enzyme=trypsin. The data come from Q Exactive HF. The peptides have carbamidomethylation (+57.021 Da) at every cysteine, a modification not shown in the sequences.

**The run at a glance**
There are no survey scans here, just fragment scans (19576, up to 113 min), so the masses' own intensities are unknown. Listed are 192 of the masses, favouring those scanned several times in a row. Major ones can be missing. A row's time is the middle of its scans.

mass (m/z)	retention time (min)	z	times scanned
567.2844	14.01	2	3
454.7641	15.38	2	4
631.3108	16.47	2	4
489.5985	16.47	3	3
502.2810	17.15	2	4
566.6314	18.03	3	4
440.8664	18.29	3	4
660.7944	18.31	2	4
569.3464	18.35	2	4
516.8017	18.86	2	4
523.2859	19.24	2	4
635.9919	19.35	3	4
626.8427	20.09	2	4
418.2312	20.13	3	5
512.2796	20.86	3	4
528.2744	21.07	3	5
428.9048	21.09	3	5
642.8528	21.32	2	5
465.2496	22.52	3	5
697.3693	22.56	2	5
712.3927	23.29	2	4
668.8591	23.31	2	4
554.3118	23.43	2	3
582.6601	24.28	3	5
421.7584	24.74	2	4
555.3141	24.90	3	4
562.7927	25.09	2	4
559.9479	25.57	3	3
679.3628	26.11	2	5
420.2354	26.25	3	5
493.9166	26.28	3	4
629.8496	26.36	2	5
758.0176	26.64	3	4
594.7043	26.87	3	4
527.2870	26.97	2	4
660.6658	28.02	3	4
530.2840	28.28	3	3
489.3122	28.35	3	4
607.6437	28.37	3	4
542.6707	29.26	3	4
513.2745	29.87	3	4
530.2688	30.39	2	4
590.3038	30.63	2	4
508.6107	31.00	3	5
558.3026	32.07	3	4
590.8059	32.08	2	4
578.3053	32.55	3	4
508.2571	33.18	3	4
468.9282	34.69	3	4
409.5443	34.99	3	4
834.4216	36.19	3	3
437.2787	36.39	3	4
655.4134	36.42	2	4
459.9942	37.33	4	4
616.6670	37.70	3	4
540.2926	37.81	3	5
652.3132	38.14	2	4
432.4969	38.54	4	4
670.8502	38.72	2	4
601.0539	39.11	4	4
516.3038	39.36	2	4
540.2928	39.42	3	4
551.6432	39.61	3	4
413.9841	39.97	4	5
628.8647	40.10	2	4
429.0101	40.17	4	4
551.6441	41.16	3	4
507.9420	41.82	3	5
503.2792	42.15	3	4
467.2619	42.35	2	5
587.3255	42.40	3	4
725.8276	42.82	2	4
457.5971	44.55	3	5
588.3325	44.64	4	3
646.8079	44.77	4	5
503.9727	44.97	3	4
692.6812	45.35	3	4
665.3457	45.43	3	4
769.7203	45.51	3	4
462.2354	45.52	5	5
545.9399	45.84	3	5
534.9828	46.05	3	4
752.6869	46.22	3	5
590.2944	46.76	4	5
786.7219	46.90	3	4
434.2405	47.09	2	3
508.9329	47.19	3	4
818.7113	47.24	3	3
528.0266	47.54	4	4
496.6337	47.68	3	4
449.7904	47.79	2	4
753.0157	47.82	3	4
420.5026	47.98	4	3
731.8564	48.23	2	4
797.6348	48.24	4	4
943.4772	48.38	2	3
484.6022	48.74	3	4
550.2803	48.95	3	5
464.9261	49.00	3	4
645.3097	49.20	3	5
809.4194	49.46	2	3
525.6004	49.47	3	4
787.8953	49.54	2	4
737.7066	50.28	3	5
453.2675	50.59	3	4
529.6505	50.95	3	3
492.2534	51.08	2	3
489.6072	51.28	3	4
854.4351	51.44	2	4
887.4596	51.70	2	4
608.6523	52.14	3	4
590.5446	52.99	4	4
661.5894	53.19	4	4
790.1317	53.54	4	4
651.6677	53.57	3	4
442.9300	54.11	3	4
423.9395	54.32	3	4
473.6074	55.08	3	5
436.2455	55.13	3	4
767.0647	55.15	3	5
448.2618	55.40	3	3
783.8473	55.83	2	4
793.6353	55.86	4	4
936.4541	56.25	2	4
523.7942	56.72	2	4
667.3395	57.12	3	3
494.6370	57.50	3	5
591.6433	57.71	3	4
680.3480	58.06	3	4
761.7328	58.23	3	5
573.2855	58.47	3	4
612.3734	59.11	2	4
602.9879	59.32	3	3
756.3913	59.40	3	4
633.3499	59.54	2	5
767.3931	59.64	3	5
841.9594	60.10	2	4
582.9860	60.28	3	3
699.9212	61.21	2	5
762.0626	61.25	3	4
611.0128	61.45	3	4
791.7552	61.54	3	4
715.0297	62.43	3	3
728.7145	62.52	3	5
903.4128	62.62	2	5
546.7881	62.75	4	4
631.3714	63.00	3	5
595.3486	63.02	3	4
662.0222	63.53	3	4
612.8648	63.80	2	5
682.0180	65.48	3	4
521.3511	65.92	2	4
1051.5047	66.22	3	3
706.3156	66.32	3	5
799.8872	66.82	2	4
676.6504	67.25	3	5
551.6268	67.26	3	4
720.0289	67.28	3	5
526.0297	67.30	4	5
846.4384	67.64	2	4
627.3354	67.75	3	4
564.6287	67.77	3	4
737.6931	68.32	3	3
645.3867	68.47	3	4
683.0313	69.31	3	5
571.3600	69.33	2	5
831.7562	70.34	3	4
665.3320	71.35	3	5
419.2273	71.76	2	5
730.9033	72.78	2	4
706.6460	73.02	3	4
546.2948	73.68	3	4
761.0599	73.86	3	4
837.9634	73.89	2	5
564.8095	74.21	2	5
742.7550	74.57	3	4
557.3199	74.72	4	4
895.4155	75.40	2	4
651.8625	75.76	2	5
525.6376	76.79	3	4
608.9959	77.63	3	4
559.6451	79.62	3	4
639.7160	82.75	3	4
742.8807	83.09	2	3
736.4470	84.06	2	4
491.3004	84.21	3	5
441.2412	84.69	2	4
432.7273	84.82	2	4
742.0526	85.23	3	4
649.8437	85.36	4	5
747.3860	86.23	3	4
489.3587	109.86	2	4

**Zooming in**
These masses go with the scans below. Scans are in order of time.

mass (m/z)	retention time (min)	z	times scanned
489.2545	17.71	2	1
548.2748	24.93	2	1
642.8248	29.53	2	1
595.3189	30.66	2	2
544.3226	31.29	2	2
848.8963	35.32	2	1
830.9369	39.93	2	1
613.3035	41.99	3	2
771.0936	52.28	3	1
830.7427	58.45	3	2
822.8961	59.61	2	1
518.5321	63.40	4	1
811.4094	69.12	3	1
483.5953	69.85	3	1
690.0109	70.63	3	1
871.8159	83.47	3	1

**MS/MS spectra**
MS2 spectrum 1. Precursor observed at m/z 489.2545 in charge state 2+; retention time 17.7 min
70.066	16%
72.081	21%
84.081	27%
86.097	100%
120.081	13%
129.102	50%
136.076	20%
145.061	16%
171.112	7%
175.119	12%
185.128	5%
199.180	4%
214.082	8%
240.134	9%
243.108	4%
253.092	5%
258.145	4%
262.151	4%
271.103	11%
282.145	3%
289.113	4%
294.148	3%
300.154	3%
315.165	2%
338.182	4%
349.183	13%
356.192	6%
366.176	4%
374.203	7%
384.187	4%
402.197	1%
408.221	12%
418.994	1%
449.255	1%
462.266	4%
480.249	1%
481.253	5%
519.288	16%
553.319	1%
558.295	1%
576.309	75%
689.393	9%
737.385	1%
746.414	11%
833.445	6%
Assignments:
m/z 175.119: y1
m/z 262.151: y2
m/z 349.183: y3
m/z 462.266: y4
m/z 519.288: y5
m/z 576.309: y6
m/z 689.393: y7
m/z 746.414: y8
m/z 833.445: y9
m/z 145.061: b2
m/z 289.113: b4
m/z 402.197: b5
m/z 558.295: y6-H2O
m/z 408.221: y9-H2O²⁺
m/z 214.082: b3-H2O
m/z 271.103: b4-H2O
m/z 384.187: b5-H2O
m/z 374.203: a5
m/z 480.249: parent-H2O²⁺
m/z 171.112: GL internal
m/z 240.134: SGL-H2O internal
m/z 258.145: SGL internal
m/z 315.165: SGLG internal
m/z 86.097: L/I immonium
Putative peptide: GSSGLGGISSR
Chance of being right: 99%
Other contenders: none close

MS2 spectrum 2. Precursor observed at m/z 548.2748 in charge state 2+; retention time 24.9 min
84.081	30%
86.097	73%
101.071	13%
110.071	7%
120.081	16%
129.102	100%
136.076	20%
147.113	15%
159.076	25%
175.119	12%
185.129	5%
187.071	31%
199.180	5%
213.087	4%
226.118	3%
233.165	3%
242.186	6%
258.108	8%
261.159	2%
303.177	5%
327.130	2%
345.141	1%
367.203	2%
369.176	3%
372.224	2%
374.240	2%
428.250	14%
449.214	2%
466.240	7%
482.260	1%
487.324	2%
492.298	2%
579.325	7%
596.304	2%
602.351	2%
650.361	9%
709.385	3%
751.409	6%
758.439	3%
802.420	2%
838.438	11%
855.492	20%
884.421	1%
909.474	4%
Assignments:
m/z 175.119: y1
m/z 303.177: y3
m/z 466.240: y4
m/z 579.325: y5
m/z 650.361: y6
m/z 751.409: y7
m/z 838.438: y8
m/z 909.474: y9
m/z 187.071: b2
m/z 258.108: b3
m/z 345.141: b4
m/z 449.214: y4-NH3
m/z 367.203: y7-H2O²⁺
m/z 327.130: b4-H2O
m/z 159.076: a2
m/z 185.129: AI internal
m/z 86.097: L/I immonium
m/z 136.076: Y immonium
Putative peptide: DAASTAIYGAR
Chance of being right: 99%
Other contenders: none close

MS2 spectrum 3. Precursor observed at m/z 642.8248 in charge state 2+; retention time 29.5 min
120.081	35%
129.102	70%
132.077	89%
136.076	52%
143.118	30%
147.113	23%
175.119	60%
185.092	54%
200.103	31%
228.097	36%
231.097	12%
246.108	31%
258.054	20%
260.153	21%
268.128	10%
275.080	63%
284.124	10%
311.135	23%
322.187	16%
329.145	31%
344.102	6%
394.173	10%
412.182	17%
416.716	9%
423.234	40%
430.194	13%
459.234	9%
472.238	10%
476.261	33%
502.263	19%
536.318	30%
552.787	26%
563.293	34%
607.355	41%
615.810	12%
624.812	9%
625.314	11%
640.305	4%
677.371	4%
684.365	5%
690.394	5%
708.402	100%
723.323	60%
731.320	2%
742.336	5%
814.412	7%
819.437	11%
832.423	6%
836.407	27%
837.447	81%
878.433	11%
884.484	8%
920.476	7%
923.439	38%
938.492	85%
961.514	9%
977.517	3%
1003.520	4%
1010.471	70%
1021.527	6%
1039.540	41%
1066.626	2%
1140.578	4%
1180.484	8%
Assignments:
m/z 175.119: y1
m/z 322.187: y2
m/z 423.234: y3
m/z 536.318: y4
m/z 607.355: y5
m/z 708.402: y6
m/z 837.447: y7
m/z 938.492: y8
m/z 1039.540: y9
m/z 1140.578: y10
m/z 246.108: b3
m/z 690.394: y6-H2O
m/z 819.437: y7-H2O
m/z 920.476: y8-H2O
m/z 1021.527: y9-H2O
m/z 228.097: b3-H2O
m/z 329.145: b4-H2O
m/z 430.194: b5-H2O
m/z 731.320: b8-H2O
m/z 231.097: TE internal
m/z 120.081: F immonium
Putative peptide: SGTTTETALTFR
Chance of being right: 99%
Other contenders: none close

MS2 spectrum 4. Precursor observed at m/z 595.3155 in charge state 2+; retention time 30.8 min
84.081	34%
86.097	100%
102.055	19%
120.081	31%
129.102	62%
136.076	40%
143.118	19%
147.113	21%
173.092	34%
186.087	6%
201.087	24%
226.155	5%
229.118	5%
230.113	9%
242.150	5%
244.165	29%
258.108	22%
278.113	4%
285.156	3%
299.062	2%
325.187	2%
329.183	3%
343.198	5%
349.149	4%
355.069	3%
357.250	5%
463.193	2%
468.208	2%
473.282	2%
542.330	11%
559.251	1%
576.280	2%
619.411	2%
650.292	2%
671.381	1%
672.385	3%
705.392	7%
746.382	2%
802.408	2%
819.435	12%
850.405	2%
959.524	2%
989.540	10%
Assignments:
m/z 147.113: y1
m/z 244.165: y2
m/z 357.250: y3
m/z 542.330: y5
m/z 705.392: y6
m/z 819.435: y7
m/z 989.540: y9
m/z 201.087: b2
m/z 258.108: b3
m/z 129.102: y1-H2O
m/z 226.155: y2-H2O
m/z 802.408: y7-NH3
m/z 468.208: b5-NH3
m/z 173.092: a2
m/z 230.113: a3
m/z 186.087: GQ internal
m/z 242.150: QL internal
m/z 278.113: NY internal
m/z 285.156: GLN internal
m/z 349.149: YGQ internal
m/z 463.193: NYGQ internal
m/z 84.081: K-NH3 immonium
m/z 86.097: L/I immonium
m/z 102.055: E immonium
m/z 136.076: Y immonium
Putative peptide: AEGLNYGQLPK
Chance of being right: 99%
Other contenders: none close

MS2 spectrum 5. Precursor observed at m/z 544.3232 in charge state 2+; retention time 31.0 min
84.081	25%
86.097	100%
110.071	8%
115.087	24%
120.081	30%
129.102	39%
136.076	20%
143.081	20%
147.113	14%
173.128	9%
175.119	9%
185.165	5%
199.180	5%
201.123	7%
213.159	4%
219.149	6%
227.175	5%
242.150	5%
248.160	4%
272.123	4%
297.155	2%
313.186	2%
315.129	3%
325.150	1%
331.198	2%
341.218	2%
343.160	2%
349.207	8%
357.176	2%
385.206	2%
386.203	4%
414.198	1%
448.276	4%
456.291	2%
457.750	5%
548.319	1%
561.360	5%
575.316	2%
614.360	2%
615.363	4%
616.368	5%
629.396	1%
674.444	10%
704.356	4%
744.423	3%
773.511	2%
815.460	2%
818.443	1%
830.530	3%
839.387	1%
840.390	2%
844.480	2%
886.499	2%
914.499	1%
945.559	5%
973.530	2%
Assignments:
m/z 147.113: y1
m/z 248.160: y2
m/z 349.207: y3
m/z 448.276: y4
m/z 561.360: y5
m/z 674.444: y6
m/z 773.511: y7
m/z 830.530: y8
m/z 945.559: y9
m/z 143.081: b2
m/z 315.129: b4
m/z 414.198: b5
m/z 129.102: y1-H2O
m/z 331.198: y3-H2O
m/z 115.087: a2
m/z 386.203: a5
m/z 173.128: VT-CO internal
m/z 185.165: VI-CO internal
m/z 199.180: IL-CO internal
m/z 201.123: VT internal
m/z 213.159: VI internal
m/z 227.175: IL internal
m/z 272.123: N[+0.9840]GV internal
m/z 343.160: AN[+0.9840]GV internal
m/z 385.206: N[+0.9840]GVI internal
m/z 84.081: K-NH3 immonium
m/z 86.097: L/I immonium
Putative peptide: AAN[+0.9840]GVILVTTK
Chance of being right: 99%
Other contenders: none close

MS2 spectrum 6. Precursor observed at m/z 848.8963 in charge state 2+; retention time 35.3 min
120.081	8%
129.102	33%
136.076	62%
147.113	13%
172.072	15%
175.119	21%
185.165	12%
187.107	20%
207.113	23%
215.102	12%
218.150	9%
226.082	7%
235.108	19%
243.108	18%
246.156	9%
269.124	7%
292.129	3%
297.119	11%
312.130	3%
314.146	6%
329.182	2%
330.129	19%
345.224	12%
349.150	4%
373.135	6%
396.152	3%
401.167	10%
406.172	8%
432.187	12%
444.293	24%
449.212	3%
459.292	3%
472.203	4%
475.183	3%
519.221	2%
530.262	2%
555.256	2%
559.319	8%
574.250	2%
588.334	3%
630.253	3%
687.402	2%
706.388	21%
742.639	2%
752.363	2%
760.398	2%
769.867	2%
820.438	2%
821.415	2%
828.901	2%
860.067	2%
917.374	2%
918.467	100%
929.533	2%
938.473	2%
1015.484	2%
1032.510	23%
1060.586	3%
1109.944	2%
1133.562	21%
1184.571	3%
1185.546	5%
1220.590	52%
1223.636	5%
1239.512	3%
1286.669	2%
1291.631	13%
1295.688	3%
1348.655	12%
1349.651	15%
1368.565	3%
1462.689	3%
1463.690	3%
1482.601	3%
Assignments:
m/z 175.119: y1
m/z 246.156: y2
m/z 345.224: y3
m/z 444.293: y4
m/z 559.319: y5
m/z 706.388: y6
m/z 821.415: y7
m/z 918.467: y8
m/z 1032.510: y9
m/z 1133.562: y10
m/z 1220.590: y11
m/z 1291.631: y12
m/z 1348.655: y13
m/z 1462.689: y14
m/z 235.108: b2
m/z 349.150: b3
m/z 406.172: b4
m/z 1015.484: y9-NH3
m/z 207.113: a2
m/z 172.072: NG internal
m/z 187.107: DV-CO internal
m/z 215.102: DV internal
m/z 243.108: ANG internal
m/z 314.146: ANGA internal
m/z 475.183: PDFD internal
m/z 574.250: PDFDV internal
m/z 120.081: F immonium
m/z 136.076: Y immonium
m/z 1349.651: y13 M+1
m/z 1463.690: y14 M+1
Putative peptide: YANGASTNPDFDVVAR
Chance of being right: 90%
Other contenders: none close

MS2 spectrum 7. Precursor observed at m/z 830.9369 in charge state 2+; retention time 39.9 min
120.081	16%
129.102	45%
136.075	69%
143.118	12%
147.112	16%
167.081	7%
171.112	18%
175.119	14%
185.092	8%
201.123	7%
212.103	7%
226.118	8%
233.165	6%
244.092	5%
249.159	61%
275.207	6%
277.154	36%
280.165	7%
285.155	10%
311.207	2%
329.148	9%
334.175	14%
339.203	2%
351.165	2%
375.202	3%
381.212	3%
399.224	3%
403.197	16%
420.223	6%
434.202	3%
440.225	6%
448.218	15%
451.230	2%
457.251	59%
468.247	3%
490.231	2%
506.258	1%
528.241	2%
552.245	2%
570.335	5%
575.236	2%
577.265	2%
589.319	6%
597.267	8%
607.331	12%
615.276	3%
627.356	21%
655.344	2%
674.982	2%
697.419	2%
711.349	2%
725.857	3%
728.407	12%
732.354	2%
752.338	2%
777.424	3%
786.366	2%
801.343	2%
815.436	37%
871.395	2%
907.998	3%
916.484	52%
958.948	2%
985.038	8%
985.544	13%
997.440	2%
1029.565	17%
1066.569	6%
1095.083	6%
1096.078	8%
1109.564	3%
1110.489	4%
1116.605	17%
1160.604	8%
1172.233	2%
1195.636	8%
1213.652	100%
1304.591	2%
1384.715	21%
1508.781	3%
Assignments:
m/z 175.119: y1
m/z 457.251: y4
m/z 570.335: y5
m/z 627.356: y6
m/z 728.407: y7
m/z 815.436: y8
m/z 916.484: y9
m/z 1029.565: y10
m/z 1116.605: y11
m/z 1213.652: y12
m/z 607.331: y12²⁺
m/z 1384.715: y14
m/z 277.154: b2
m/z 334.175: b3
m/z 448.218: b4
m/z 440.225: y4-NH3
m/z 1195.636: y12-H2O
m/z 655.344: y13-H2O²⁺
m/z 528.241: b5-NH3
m/z 615.276: b6-NH3
m/z 249.159: a2
m/z 420.223: a4
m/z 143.118: LG-CO internal
m/z 167.081: PS-H2O internal
m/z 171.112: LG internal
m/z 185.092: PS internal
m/z 201.123: SL internal
m/z 212.103: NP internal
m/z 285.155: LGN internal
m/z 399.224: PSLT internal
m/z 136.075: Y immonium
Putative peptide: YLGNPSLTSTGIPNAR
Chance of being right: 99%
Other contenders: none close

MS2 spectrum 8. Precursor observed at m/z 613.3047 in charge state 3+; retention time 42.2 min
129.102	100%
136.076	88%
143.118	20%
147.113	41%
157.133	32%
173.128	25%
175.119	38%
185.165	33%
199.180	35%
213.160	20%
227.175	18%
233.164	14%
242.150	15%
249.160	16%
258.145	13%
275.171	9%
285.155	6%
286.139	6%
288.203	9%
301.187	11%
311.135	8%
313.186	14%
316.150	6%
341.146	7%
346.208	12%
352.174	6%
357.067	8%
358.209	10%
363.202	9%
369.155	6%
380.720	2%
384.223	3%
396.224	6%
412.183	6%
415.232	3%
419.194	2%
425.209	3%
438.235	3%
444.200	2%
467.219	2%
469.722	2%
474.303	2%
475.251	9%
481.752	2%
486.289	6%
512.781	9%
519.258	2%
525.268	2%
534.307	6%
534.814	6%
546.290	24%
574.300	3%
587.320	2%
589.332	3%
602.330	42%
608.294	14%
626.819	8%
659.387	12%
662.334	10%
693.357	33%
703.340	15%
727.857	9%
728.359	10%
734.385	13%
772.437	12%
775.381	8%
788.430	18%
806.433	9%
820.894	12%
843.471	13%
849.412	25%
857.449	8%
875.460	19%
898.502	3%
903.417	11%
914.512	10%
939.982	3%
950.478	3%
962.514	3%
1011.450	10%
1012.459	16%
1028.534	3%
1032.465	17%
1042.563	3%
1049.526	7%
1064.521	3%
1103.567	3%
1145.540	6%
Assignments:
m/z 147.113: y1
m/z 275.171: y2
m/z 346.208: y3
m/z 475.251: y4
m/z 546.290: y5
m/z 693.357: y6
m/z 806.433: y7
m/z 1064.521: y9
m/z 363.202: b3
m/z 574.300: b5
m/z 703.340: b6
m/z 352.174: b6²⁺
m/z 903.417: b8
m/z 1032.465: b9
m/z 1145.540: b10
m/z 129.102: y1-H2O
m/z 258.145: y2-NH3
m/z 788.430: y7-H2O
m/z 341.146: PNE internal
m/z 412.183: PNEA internal
m/z 419.194: FAEA internal
m/z 136.076: Y immonium
Putative peptide: KAYPNEAEELFAEAQK
Chance of being right: 99%
Other contenders: none close
Looks chimeric with: FRELLESLDAECVKK (3+, m/z 612.99): y4 534.307, b5 659.387, y6 734.385, y7 849.412, b7 875.460, y9 1049.526, b9 1103.567

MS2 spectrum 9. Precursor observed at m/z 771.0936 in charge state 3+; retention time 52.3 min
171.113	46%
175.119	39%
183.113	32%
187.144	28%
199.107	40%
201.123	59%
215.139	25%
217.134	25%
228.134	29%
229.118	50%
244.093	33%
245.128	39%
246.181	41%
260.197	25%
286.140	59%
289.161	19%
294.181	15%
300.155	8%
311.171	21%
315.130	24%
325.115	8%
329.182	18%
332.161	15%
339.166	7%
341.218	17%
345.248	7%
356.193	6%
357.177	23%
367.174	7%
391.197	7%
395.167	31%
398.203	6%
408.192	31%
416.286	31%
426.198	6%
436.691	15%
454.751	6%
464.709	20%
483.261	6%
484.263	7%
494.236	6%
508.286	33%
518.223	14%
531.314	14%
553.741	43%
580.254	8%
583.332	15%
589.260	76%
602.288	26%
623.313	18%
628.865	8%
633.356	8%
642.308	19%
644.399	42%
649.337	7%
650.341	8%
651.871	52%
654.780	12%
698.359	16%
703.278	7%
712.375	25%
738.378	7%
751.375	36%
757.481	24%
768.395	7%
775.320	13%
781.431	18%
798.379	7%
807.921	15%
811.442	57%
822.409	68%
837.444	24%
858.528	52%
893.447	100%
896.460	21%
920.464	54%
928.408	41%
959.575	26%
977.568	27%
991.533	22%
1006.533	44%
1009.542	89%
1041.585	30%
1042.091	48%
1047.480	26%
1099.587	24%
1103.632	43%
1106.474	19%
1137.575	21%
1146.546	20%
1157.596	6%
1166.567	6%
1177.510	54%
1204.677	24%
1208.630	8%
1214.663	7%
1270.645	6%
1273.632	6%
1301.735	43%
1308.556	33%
Assignments: -
Putative peptide: not identified

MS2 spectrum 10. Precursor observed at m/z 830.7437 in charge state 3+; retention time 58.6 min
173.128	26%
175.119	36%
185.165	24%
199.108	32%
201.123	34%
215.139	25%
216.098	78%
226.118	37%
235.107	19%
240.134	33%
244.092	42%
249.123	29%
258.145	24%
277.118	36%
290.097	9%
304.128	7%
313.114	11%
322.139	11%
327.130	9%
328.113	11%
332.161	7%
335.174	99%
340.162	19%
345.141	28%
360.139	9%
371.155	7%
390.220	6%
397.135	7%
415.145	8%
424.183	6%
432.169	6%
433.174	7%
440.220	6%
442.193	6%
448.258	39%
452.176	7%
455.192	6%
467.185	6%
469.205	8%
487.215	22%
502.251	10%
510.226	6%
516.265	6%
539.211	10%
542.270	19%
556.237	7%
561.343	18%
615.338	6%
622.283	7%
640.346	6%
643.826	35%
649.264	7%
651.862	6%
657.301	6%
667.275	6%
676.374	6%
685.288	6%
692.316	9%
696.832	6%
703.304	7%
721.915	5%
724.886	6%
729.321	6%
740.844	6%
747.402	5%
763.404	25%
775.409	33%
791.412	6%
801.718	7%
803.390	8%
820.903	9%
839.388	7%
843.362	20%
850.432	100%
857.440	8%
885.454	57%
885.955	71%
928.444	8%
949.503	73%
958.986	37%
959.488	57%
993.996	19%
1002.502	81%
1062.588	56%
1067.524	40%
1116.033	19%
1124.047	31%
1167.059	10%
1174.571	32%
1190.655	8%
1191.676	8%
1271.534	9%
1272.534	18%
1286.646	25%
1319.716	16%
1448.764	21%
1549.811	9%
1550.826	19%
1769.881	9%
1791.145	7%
Assignments:
m/z 335.174: y3
m/z 448.258: y4
m/z 561.343: y5
m/z 676.374: y6
m/z 763.404: y7
m/z 850.432: y8
m/z 949.503: y9
m/z 1062.588: y10
m/z 1319.716: y12
m/z 1448.764: y13
m/z 724.886: y13²⁺
m/z 1549.811: y14
m/z 775.409: y14²⁺
m/z 1769.881: y16
m/z 885.454: y16²⁺
m/z 958.986: y17²⁺
m/z 1002.502: y18²⁺
m/z 1124.047: y20²⁺
m/z 1174.571: y21²⁺
m/z 487.215: b5
m/z 993.996: y18-NH3²⁺
m/z 226.118: b3-H2O
m/z 340.162: b4-H2O
m/z 469.205: b5-H2O
m/z 556.237: b6-H2O
m/z 703.304: b7-H2O
m/z 216.098: TN internal
m/z 235.107: SF internal
m/z 240.134: EK-H2O internal
m/z 244.092: NE internal
m/z 258.145: EK internal
m/z 290.097: SSD internal
m/z 304.128: GYT-H2O internal
m/z 322.139: GYT internal
m/z 327.130: TNE-H2O internal
m/z 345.141: TNE internal
m/z 360.139: TEE internal
m/z 432.169: TNES internal
m/z 455.192: SFGY internal
m/z 885.955: y16²⁺ M+1
m/z 959.488: y17²⁺ M+1
Putative peptide: AATNESFGYTEEKLVSSDIIGMK
Chance of being right: 75%
Other contenders: none of these - 25%

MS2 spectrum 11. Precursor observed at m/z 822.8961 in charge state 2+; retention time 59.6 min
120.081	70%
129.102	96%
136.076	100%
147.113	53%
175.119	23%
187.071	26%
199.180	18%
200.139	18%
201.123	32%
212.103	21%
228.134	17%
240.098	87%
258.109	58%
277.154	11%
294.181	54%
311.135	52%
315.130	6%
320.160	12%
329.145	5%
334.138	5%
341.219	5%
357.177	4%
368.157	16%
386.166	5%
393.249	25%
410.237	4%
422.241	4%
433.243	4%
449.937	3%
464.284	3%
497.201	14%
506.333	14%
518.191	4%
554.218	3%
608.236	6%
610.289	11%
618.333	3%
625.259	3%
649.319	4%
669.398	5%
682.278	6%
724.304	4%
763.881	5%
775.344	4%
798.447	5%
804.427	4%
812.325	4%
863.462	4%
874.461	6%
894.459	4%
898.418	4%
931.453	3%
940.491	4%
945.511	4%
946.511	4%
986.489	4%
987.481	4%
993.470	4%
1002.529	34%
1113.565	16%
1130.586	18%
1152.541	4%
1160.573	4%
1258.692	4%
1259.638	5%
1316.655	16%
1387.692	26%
Assignments:
m/z 147.113: y1
m/z 294.181: y2
m/z 393.249: y3
m/z 506.333: y4
m/z 669.398: y5
m/z 798.447: y6
m/z 945.511: y7
m/z 1002.529: y8
m/z 1130.586: y9
m/z 1259.638: y10
m/z 1316.655: y11
m/z 1387.692: y12
m/z 258.109: b2
m/z 329.145: b3
m/z 386.166: b4
m/z 129.102: y1-H2O
m/z 277.154: y2-NH3
m/z 1113.565: y9-NH3
m/z 240.098: b2-H2O
m/z 311.135: b3-H2O
m/z 368.157: b4-H2O
m/z 497.201: b5-H2O
m/z 625.259: b6-H2O
m/z 682.278: b7-H2O
m/z 187.071: GE internal
m/z 315.130: GEQ internal
m/z 334.138: GFE internal
m/z 120.081: F immonium
m/z 136.076: Y immonium
m/z 946.511: y7 M+1
Putative peptide: EQAGEQGFEYIVFK
Chance of being right: 99%
Other contenders: none close

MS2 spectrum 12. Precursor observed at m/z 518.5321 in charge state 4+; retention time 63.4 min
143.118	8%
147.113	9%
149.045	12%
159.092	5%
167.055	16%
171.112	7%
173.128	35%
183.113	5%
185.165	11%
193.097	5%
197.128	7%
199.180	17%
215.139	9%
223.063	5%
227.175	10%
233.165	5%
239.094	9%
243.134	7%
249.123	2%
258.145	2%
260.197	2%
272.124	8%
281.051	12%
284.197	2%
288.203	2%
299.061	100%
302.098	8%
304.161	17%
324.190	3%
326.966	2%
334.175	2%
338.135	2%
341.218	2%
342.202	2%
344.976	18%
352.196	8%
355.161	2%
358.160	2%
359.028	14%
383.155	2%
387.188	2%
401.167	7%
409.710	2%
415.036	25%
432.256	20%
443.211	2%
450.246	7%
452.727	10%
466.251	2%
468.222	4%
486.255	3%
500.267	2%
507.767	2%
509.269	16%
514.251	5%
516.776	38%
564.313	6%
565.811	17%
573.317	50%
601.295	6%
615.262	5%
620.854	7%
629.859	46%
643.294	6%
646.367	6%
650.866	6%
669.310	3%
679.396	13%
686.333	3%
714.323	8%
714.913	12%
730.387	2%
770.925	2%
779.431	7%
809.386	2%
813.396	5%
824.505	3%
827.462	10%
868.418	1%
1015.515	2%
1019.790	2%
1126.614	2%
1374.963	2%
Assignments:
m/z 147.113: y1
m/z 432.256: y3
m/z 352.196: y5²⁺
m/z 409.710: y6²⁺
m/z 466.251: y7²⁺
m/z 516.776: y8²⁺
m/z 573.317: y9²⁺
m/z 629.859: y10²⁺
m/z 679.396: y11²⁺
m/z 714.913: y12²⁺
m/z 779.431: y13²⁺
m/z 514.251: b5
m/z 643.294: b6
m/z 813.396: b8
m/z 1015.515: y8-NH3
m/z 507.767: y8-H2O²⁺
m/z 564.313: y9-H2O²⁺
m/z 620.854: y10-H2O²⁺
m/z 770.925: y13-NH3²⁺
m/z 258.145: a3
m/z 486.255: a5
m/z 284.197: AVI internal
m/z 358.160: EEV internal
Putative peptide: VGEEVEAVILTLDRDERK
Chance of being right: 99%
Other contenders: none close

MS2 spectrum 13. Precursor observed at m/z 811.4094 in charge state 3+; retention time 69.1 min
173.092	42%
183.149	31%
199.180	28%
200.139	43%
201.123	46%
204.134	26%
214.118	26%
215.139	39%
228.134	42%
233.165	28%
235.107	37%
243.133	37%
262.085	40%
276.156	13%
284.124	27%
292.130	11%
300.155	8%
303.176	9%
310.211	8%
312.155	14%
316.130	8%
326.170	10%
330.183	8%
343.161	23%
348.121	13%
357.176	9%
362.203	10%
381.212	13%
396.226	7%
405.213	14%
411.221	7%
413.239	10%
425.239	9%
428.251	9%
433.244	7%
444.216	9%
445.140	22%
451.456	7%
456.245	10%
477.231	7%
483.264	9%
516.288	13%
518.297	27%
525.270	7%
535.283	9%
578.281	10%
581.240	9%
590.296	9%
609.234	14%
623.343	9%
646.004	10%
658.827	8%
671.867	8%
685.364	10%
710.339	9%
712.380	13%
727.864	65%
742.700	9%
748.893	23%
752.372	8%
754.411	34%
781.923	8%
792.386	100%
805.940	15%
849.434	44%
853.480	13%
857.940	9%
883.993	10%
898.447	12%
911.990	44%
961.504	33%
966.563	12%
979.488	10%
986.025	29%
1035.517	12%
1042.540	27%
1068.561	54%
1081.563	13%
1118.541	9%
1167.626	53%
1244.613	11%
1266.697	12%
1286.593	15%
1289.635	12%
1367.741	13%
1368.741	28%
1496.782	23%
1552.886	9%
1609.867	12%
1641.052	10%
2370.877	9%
Assignments:
m/z 276.156: y2
m/z 623.343: y5
m/z 752.372: y6
m/z 1068.561: y9
m/z 1167.626: y10
m/z 1266.697: y11
m/z 1367.741: y12
m/z 1496.782: y13
m/z 748.893: y13²⁺
m/z 1609.867: y14
m/z 911.990: y17²⁺
m/z 1042.540: y19²⁺
m/z 348.121: b3
m/z 609.234: b5
m/z 284.124: b3-CH4SO
m/z 445.140: b4-NH3
m/z 173.092: a2
m/z 581.240: a5
m/z 214.118: GGV internal
m/z 405.213: KEF internal
m/z 477.231: EFSL internal
m/z 1368.741: y12 M+1
Putative peptide: AQ[+0.9840]M[+15.9949]NFGGVIETVVTSKEFSLEK picked at isotope +1
Chance of being right: 90%
Other contenders: none close

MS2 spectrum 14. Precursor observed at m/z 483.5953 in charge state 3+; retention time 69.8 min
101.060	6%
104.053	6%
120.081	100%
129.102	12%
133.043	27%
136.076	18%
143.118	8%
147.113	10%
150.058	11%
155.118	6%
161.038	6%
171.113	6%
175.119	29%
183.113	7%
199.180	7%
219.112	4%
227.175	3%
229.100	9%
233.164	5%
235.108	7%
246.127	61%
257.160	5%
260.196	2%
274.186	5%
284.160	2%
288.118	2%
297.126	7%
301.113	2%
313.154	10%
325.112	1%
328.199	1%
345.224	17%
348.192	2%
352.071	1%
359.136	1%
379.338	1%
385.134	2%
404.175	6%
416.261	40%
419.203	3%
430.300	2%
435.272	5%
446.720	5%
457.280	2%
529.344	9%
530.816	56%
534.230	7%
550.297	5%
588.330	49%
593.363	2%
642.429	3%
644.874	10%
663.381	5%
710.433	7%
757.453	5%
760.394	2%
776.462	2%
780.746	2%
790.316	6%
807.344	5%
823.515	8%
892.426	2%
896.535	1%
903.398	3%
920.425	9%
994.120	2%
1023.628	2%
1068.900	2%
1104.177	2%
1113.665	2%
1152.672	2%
Assignments:
m/z 175.119: y1
m/z 274.186: y2
m/z 345.224: y3
m/z 416.261: y4
m/z 529.344: y5
m/z 642.429: y6
m/z 757.453: y7
m/z 457.280: y8²⁺
m/z 530.816: y9²⁺
m/z 588.330: y10²⁺
m/z 644.874: y11²⁺
m/z 807.344: b6
m/z 404.175: b6²⁺
m/z 920.425: b7
m/z 257.160: y2-NH3
m/z 328.199: y3-NH3
m/z 896.535: y8-NH3
m/z 790.316: b6-NH3
m/z 903.398: b7-NH3
m/z 133.043: a1
m/z 246.127: a2
m/z 143.118: AV-CO internal
m/z 171.113: AV internal
m/z 199.180: LI-CO internal
m/z 227.175: LI internal
m/z 419.203: DFR internal
m/z 534.230: DFRD internal
m/z 120.081: F immonium
Putative peptide: CLDFRDLIAAVR
Chance of being right: 75%
Other contenders: none of these - 25%

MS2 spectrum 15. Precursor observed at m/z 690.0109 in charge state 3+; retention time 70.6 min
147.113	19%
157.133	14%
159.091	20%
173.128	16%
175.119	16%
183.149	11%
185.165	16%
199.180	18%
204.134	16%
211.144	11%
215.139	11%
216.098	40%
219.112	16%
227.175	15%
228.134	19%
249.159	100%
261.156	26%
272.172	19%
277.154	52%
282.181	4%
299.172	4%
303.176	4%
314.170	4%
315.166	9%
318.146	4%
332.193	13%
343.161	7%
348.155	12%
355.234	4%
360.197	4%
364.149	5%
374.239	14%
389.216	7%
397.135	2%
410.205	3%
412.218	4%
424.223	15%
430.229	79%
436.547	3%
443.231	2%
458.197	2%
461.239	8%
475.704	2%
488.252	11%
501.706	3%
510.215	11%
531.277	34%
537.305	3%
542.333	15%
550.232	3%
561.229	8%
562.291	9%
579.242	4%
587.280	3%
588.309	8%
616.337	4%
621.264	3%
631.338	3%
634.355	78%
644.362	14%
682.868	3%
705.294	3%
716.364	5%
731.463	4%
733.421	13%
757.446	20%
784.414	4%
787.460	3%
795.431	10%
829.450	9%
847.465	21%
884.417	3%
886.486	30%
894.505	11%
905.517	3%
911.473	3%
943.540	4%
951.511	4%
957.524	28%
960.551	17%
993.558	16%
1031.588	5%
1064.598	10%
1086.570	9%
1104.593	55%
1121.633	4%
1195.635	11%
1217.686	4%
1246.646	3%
Assignments:
m/z 147.113: y1
m/z 261.156: y2
m/z 374.239: y3
m/z 537.305: y4
m/z 634.355: y5
m/z 733.421: y6
m/z 847.465: y7
m/z 960.551: y8
m/z 1031.588: y9
m/z 216.098: b2
m/z 579.242: b5
m/z 561.229: b5-H2O
m/z 299.172: AIN internal
m/z 364.149: TDF internal
m/z 488.252: PYLN internal
m/z 550.232: TDFW internal
m/z 159.091: W immonium
Putative peptide: SQTDFWANSAINVPYLNK
Chance of being right: 99%
Other contenders: none close

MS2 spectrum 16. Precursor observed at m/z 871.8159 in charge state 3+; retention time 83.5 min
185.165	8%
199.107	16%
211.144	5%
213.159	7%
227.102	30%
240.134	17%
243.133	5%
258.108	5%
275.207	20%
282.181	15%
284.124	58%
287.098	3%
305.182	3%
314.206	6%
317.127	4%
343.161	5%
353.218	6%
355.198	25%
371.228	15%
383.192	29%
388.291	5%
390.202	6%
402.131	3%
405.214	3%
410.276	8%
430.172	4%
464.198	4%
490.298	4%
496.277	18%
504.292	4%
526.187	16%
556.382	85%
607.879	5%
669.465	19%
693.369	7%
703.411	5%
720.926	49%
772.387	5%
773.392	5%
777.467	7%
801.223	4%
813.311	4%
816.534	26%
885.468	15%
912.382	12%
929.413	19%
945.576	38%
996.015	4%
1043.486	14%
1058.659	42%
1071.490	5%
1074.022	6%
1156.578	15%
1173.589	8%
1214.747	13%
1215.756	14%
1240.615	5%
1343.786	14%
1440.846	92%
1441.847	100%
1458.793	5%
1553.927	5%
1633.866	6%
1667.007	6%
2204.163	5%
Assignments:
m/z 275.207: y2
m/z 388.291: y3
m/z 556.382: y5
m/z 669.465: y6
m/z 816.534: y7
m/z 945.576: y8
m/z 1058.659: y9
m/z 1214.747: y11
m/z 607.879: y11²⁺
m/z 1343.786: y12
m/z 1440.846: y13
m/z 720.926: y13²⁺
m/z 1553.927: y14
m/z 777.467: y14²⁺
m/z 1667.007: y15
m/z 258.108: b3
m/z 1173.589: b12
m/z 526.187: b6-NH3
m/z 929.413: b10-H2O
m/z 1043.486: b11-NH3
m/z 185.165: VI-CO internal
m/z 199.107: PE-CO internal
m/z 211.144: IP internal
m/z 213.159: VI internal
m/z 227.102: PE internal
m/z 243.133: IE internal
m/z 282.181: IPA internal
m/z 284.124: PEG internal
m/z 287.098: DGN internal
m/z 314.206: TVI internal
m/z 371.228: GTVI internal
m/z 383.192: PEGV internal
m/z 390.202: IEF internal
m/z 405.214: FGTV internal
m/z 410.276: PAIK internal
m/z 496.277: PEGVI internal
m/z 1215.756: y11 M+1
m/z 1441.847: y13 M+1
Putative peptide: AADGNNFGTVIIPEGVIEFIPAIKK
Chance of being right: 99%
Other contenders: none close

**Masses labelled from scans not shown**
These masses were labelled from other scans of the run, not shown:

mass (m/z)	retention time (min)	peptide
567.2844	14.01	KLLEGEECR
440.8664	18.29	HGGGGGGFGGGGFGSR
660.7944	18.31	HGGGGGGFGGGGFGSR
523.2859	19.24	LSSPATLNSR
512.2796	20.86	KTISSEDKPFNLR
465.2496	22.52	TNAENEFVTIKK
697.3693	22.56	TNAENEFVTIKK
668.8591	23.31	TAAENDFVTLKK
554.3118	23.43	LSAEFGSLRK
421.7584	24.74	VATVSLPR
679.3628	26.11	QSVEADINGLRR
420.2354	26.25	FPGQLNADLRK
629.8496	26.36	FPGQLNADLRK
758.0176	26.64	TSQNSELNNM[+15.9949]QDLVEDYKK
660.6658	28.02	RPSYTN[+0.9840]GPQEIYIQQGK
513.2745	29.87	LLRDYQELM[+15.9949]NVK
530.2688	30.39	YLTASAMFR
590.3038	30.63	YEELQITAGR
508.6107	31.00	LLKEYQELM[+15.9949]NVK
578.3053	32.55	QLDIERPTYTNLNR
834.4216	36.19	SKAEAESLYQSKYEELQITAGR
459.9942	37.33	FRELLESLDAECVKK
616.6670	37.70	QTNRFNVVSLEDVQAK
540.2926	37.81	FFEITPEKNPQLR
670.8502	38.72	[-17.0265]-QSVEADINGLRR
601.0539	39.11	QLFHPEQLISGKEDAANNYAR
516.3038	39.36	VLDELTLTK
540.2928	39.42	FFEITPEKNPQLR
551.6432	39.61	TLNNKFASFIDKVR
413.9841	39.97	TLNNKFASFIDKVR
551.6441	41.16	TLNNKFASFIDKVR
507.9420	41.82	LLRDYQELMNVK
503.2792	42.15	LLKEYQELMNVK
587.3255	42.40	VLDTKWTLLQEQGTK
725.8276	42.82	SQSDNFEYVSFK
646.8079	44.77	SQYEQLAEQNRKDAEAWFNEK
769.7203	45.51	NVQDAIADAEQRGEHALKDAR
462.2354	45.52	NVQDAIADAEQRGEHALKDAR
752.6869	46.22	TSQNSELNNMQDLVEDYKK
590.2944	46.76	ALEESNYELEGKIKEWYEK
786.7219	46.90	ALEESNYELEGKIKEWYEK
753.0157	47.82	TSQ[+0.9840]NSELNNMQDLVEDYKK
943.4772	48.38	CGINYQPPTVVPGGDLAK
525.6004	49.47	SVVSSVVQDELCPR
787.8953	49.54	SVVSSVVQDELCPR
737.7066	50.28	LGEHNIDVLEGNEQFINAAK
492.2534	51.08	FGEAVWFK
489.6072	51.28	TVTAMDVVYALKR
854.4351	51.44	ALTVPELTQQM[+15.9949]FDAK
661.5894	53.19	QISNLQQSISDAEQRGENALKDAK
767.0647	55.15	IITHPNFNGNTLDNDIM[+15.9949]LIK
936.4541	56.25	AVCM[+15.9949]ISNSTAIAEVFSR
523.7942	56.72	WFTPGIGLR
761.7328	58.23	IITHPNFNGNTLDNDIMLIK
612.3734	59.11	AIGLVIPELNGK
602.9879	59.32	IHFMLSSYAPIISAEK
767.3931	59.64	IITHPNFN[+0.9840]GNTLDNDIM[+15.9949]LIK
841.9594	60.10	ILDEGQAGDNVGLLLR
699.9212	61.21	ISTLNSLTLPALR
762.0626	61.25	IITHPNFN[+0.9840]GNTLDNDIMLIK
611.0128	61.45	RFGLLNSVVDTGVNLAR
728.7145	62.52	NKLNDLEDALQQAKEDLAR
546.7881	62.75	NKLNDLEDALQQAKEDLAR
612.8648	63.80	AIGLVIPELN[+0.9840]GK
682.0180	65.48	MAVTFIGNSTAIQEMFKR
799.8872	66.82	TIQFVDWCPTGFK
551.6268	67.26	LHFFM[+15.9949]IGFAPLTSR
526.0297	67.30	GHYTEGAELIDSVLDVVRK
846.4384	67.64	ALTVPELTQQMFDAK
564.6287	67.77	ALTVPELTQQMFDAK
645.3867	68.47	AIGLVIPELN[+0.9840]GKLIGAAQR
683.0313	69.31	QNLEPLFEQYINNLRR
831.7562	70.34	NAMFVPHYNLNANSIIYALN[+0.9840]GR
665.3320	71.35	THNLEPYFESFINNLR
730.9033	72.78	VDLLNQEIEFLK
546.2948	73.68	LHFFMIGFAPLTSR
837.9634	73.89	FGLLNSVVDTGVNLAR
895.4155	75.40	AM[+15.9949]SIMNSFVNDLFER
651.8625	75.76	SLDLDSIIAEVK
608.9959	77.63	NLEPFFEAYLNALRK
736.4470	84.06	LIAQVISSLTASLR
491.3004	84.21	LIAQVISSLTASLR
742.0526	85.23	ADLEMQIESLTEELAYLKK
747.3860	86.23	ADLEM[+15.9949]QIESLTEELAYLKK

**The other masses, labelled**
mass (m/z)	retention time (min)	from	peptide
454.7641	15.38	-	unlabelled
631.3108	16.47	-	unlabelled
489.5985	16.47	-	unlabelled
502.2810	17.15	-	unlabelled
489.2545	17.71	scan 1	GSSGLGGISSR
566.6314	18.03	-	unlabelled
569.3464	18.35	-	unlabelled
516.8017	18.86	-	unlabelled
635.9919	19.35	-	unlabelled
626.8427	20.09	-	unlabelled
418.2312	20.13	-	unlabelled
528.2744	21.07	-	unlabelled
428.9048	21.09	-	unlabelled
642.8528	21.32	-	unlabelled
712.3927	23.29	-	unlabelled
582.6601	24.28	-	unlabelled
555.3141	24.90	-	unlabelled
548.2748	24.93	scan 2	DAASTAIYGAR
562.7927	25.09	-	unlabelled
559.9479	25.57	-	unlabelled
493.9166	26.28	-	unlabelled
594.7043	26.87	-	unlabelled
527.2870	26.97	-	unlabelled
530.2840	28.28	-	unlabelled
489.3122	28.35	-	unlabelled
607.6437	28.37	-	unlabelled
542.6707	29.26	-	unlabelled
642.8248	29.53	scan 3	SGTTTETALTFR
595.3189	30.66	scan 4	AEGLNYGQLPK
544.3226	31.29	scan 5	AAN[+0.9840]GVILVTTK
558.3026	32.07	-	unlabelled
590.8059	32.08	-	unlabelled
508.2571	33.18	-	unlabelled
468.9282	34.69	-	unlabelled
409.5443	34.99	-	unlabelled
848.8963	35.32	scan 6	YANGASTNPDFDVVAR
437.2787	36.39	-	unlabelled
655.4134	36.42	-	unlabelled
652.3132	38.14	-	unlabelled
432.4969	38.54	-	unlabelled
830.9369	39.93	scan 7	YLGNPSLTSTGIPNAR
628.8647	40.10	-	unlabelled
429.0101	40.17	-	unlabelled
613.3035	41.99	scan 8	KAYPNEAEELFAEAQK
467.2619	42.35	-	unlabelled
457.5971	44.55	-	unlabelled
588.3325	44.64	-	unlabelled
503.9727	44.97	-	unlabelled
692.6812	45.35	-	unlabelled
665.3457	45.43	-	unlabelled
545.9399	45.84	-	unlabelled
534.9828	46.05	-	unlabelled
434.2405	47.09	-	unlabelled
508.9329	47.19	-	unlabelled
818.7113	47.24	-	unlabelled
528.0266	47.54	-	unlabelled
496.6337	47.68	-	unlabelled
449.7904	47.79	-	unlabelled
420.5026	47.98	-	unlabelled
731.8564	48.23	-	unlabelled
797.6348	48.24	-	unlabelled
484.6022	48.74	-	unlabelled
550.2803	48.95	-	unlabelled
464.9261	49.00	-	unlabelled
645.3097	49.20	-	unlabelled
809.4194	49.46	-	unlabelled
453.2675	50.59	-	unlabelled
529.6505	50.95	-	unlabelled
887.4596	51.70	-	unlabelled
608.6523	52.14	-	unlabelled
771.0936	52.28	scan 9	unlabelled
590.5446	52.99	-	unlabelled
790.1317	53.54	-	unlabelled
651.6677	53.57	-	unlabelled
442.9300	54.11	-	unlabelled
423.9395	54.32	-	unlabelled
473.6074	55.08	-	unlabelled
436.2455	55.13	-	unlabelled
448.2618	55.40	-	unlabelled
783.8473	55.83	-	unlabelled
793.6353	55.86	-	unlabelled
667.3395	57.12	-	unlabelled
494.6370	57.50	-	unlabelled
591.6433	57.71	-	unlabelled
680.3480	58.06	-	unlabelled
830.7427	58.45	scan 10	AATNESFGYTEEKLVSSDIIGMK (uncertain)
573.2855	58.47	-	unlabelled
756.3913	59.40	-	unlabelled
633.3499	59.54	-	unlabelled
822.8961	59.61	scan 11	EQAGEQGFEYIVFK
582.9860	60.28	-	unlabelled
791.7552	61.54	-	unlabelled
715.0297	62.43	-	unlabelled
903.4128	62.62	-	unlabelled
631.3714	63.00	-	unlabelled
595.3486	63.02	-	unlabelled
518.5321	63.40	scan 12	VGEEVEAVILTLDRDERK
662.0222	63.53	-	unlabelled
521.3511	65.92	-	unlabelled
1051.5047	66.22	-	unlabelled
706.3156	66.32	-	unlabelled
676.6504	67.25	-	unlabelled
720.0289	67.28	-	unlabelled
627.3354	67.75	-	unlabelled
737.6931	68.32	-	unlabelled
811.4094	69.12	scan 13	AQ[+0.9840]M[+15.9949]NFGGVIETVVTSKEFSLEK picked at isotope +1
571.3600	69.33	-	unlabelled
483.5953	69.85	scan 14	CLDFRDLIAAVR (uncertain)
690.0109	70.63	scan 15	SQTDFWANSAINVPYLNK
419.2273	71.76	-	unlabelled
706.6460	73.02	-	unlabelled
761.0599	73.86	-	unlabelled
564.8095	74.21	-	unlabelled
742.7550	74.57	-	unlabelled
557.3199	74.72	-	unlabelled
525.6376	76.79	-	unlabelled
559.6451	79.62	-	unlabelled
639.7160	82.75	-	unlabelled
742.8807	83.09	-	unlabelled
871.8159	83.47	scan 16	AADGNNFGTVIIPEGVIEFIPAIKK
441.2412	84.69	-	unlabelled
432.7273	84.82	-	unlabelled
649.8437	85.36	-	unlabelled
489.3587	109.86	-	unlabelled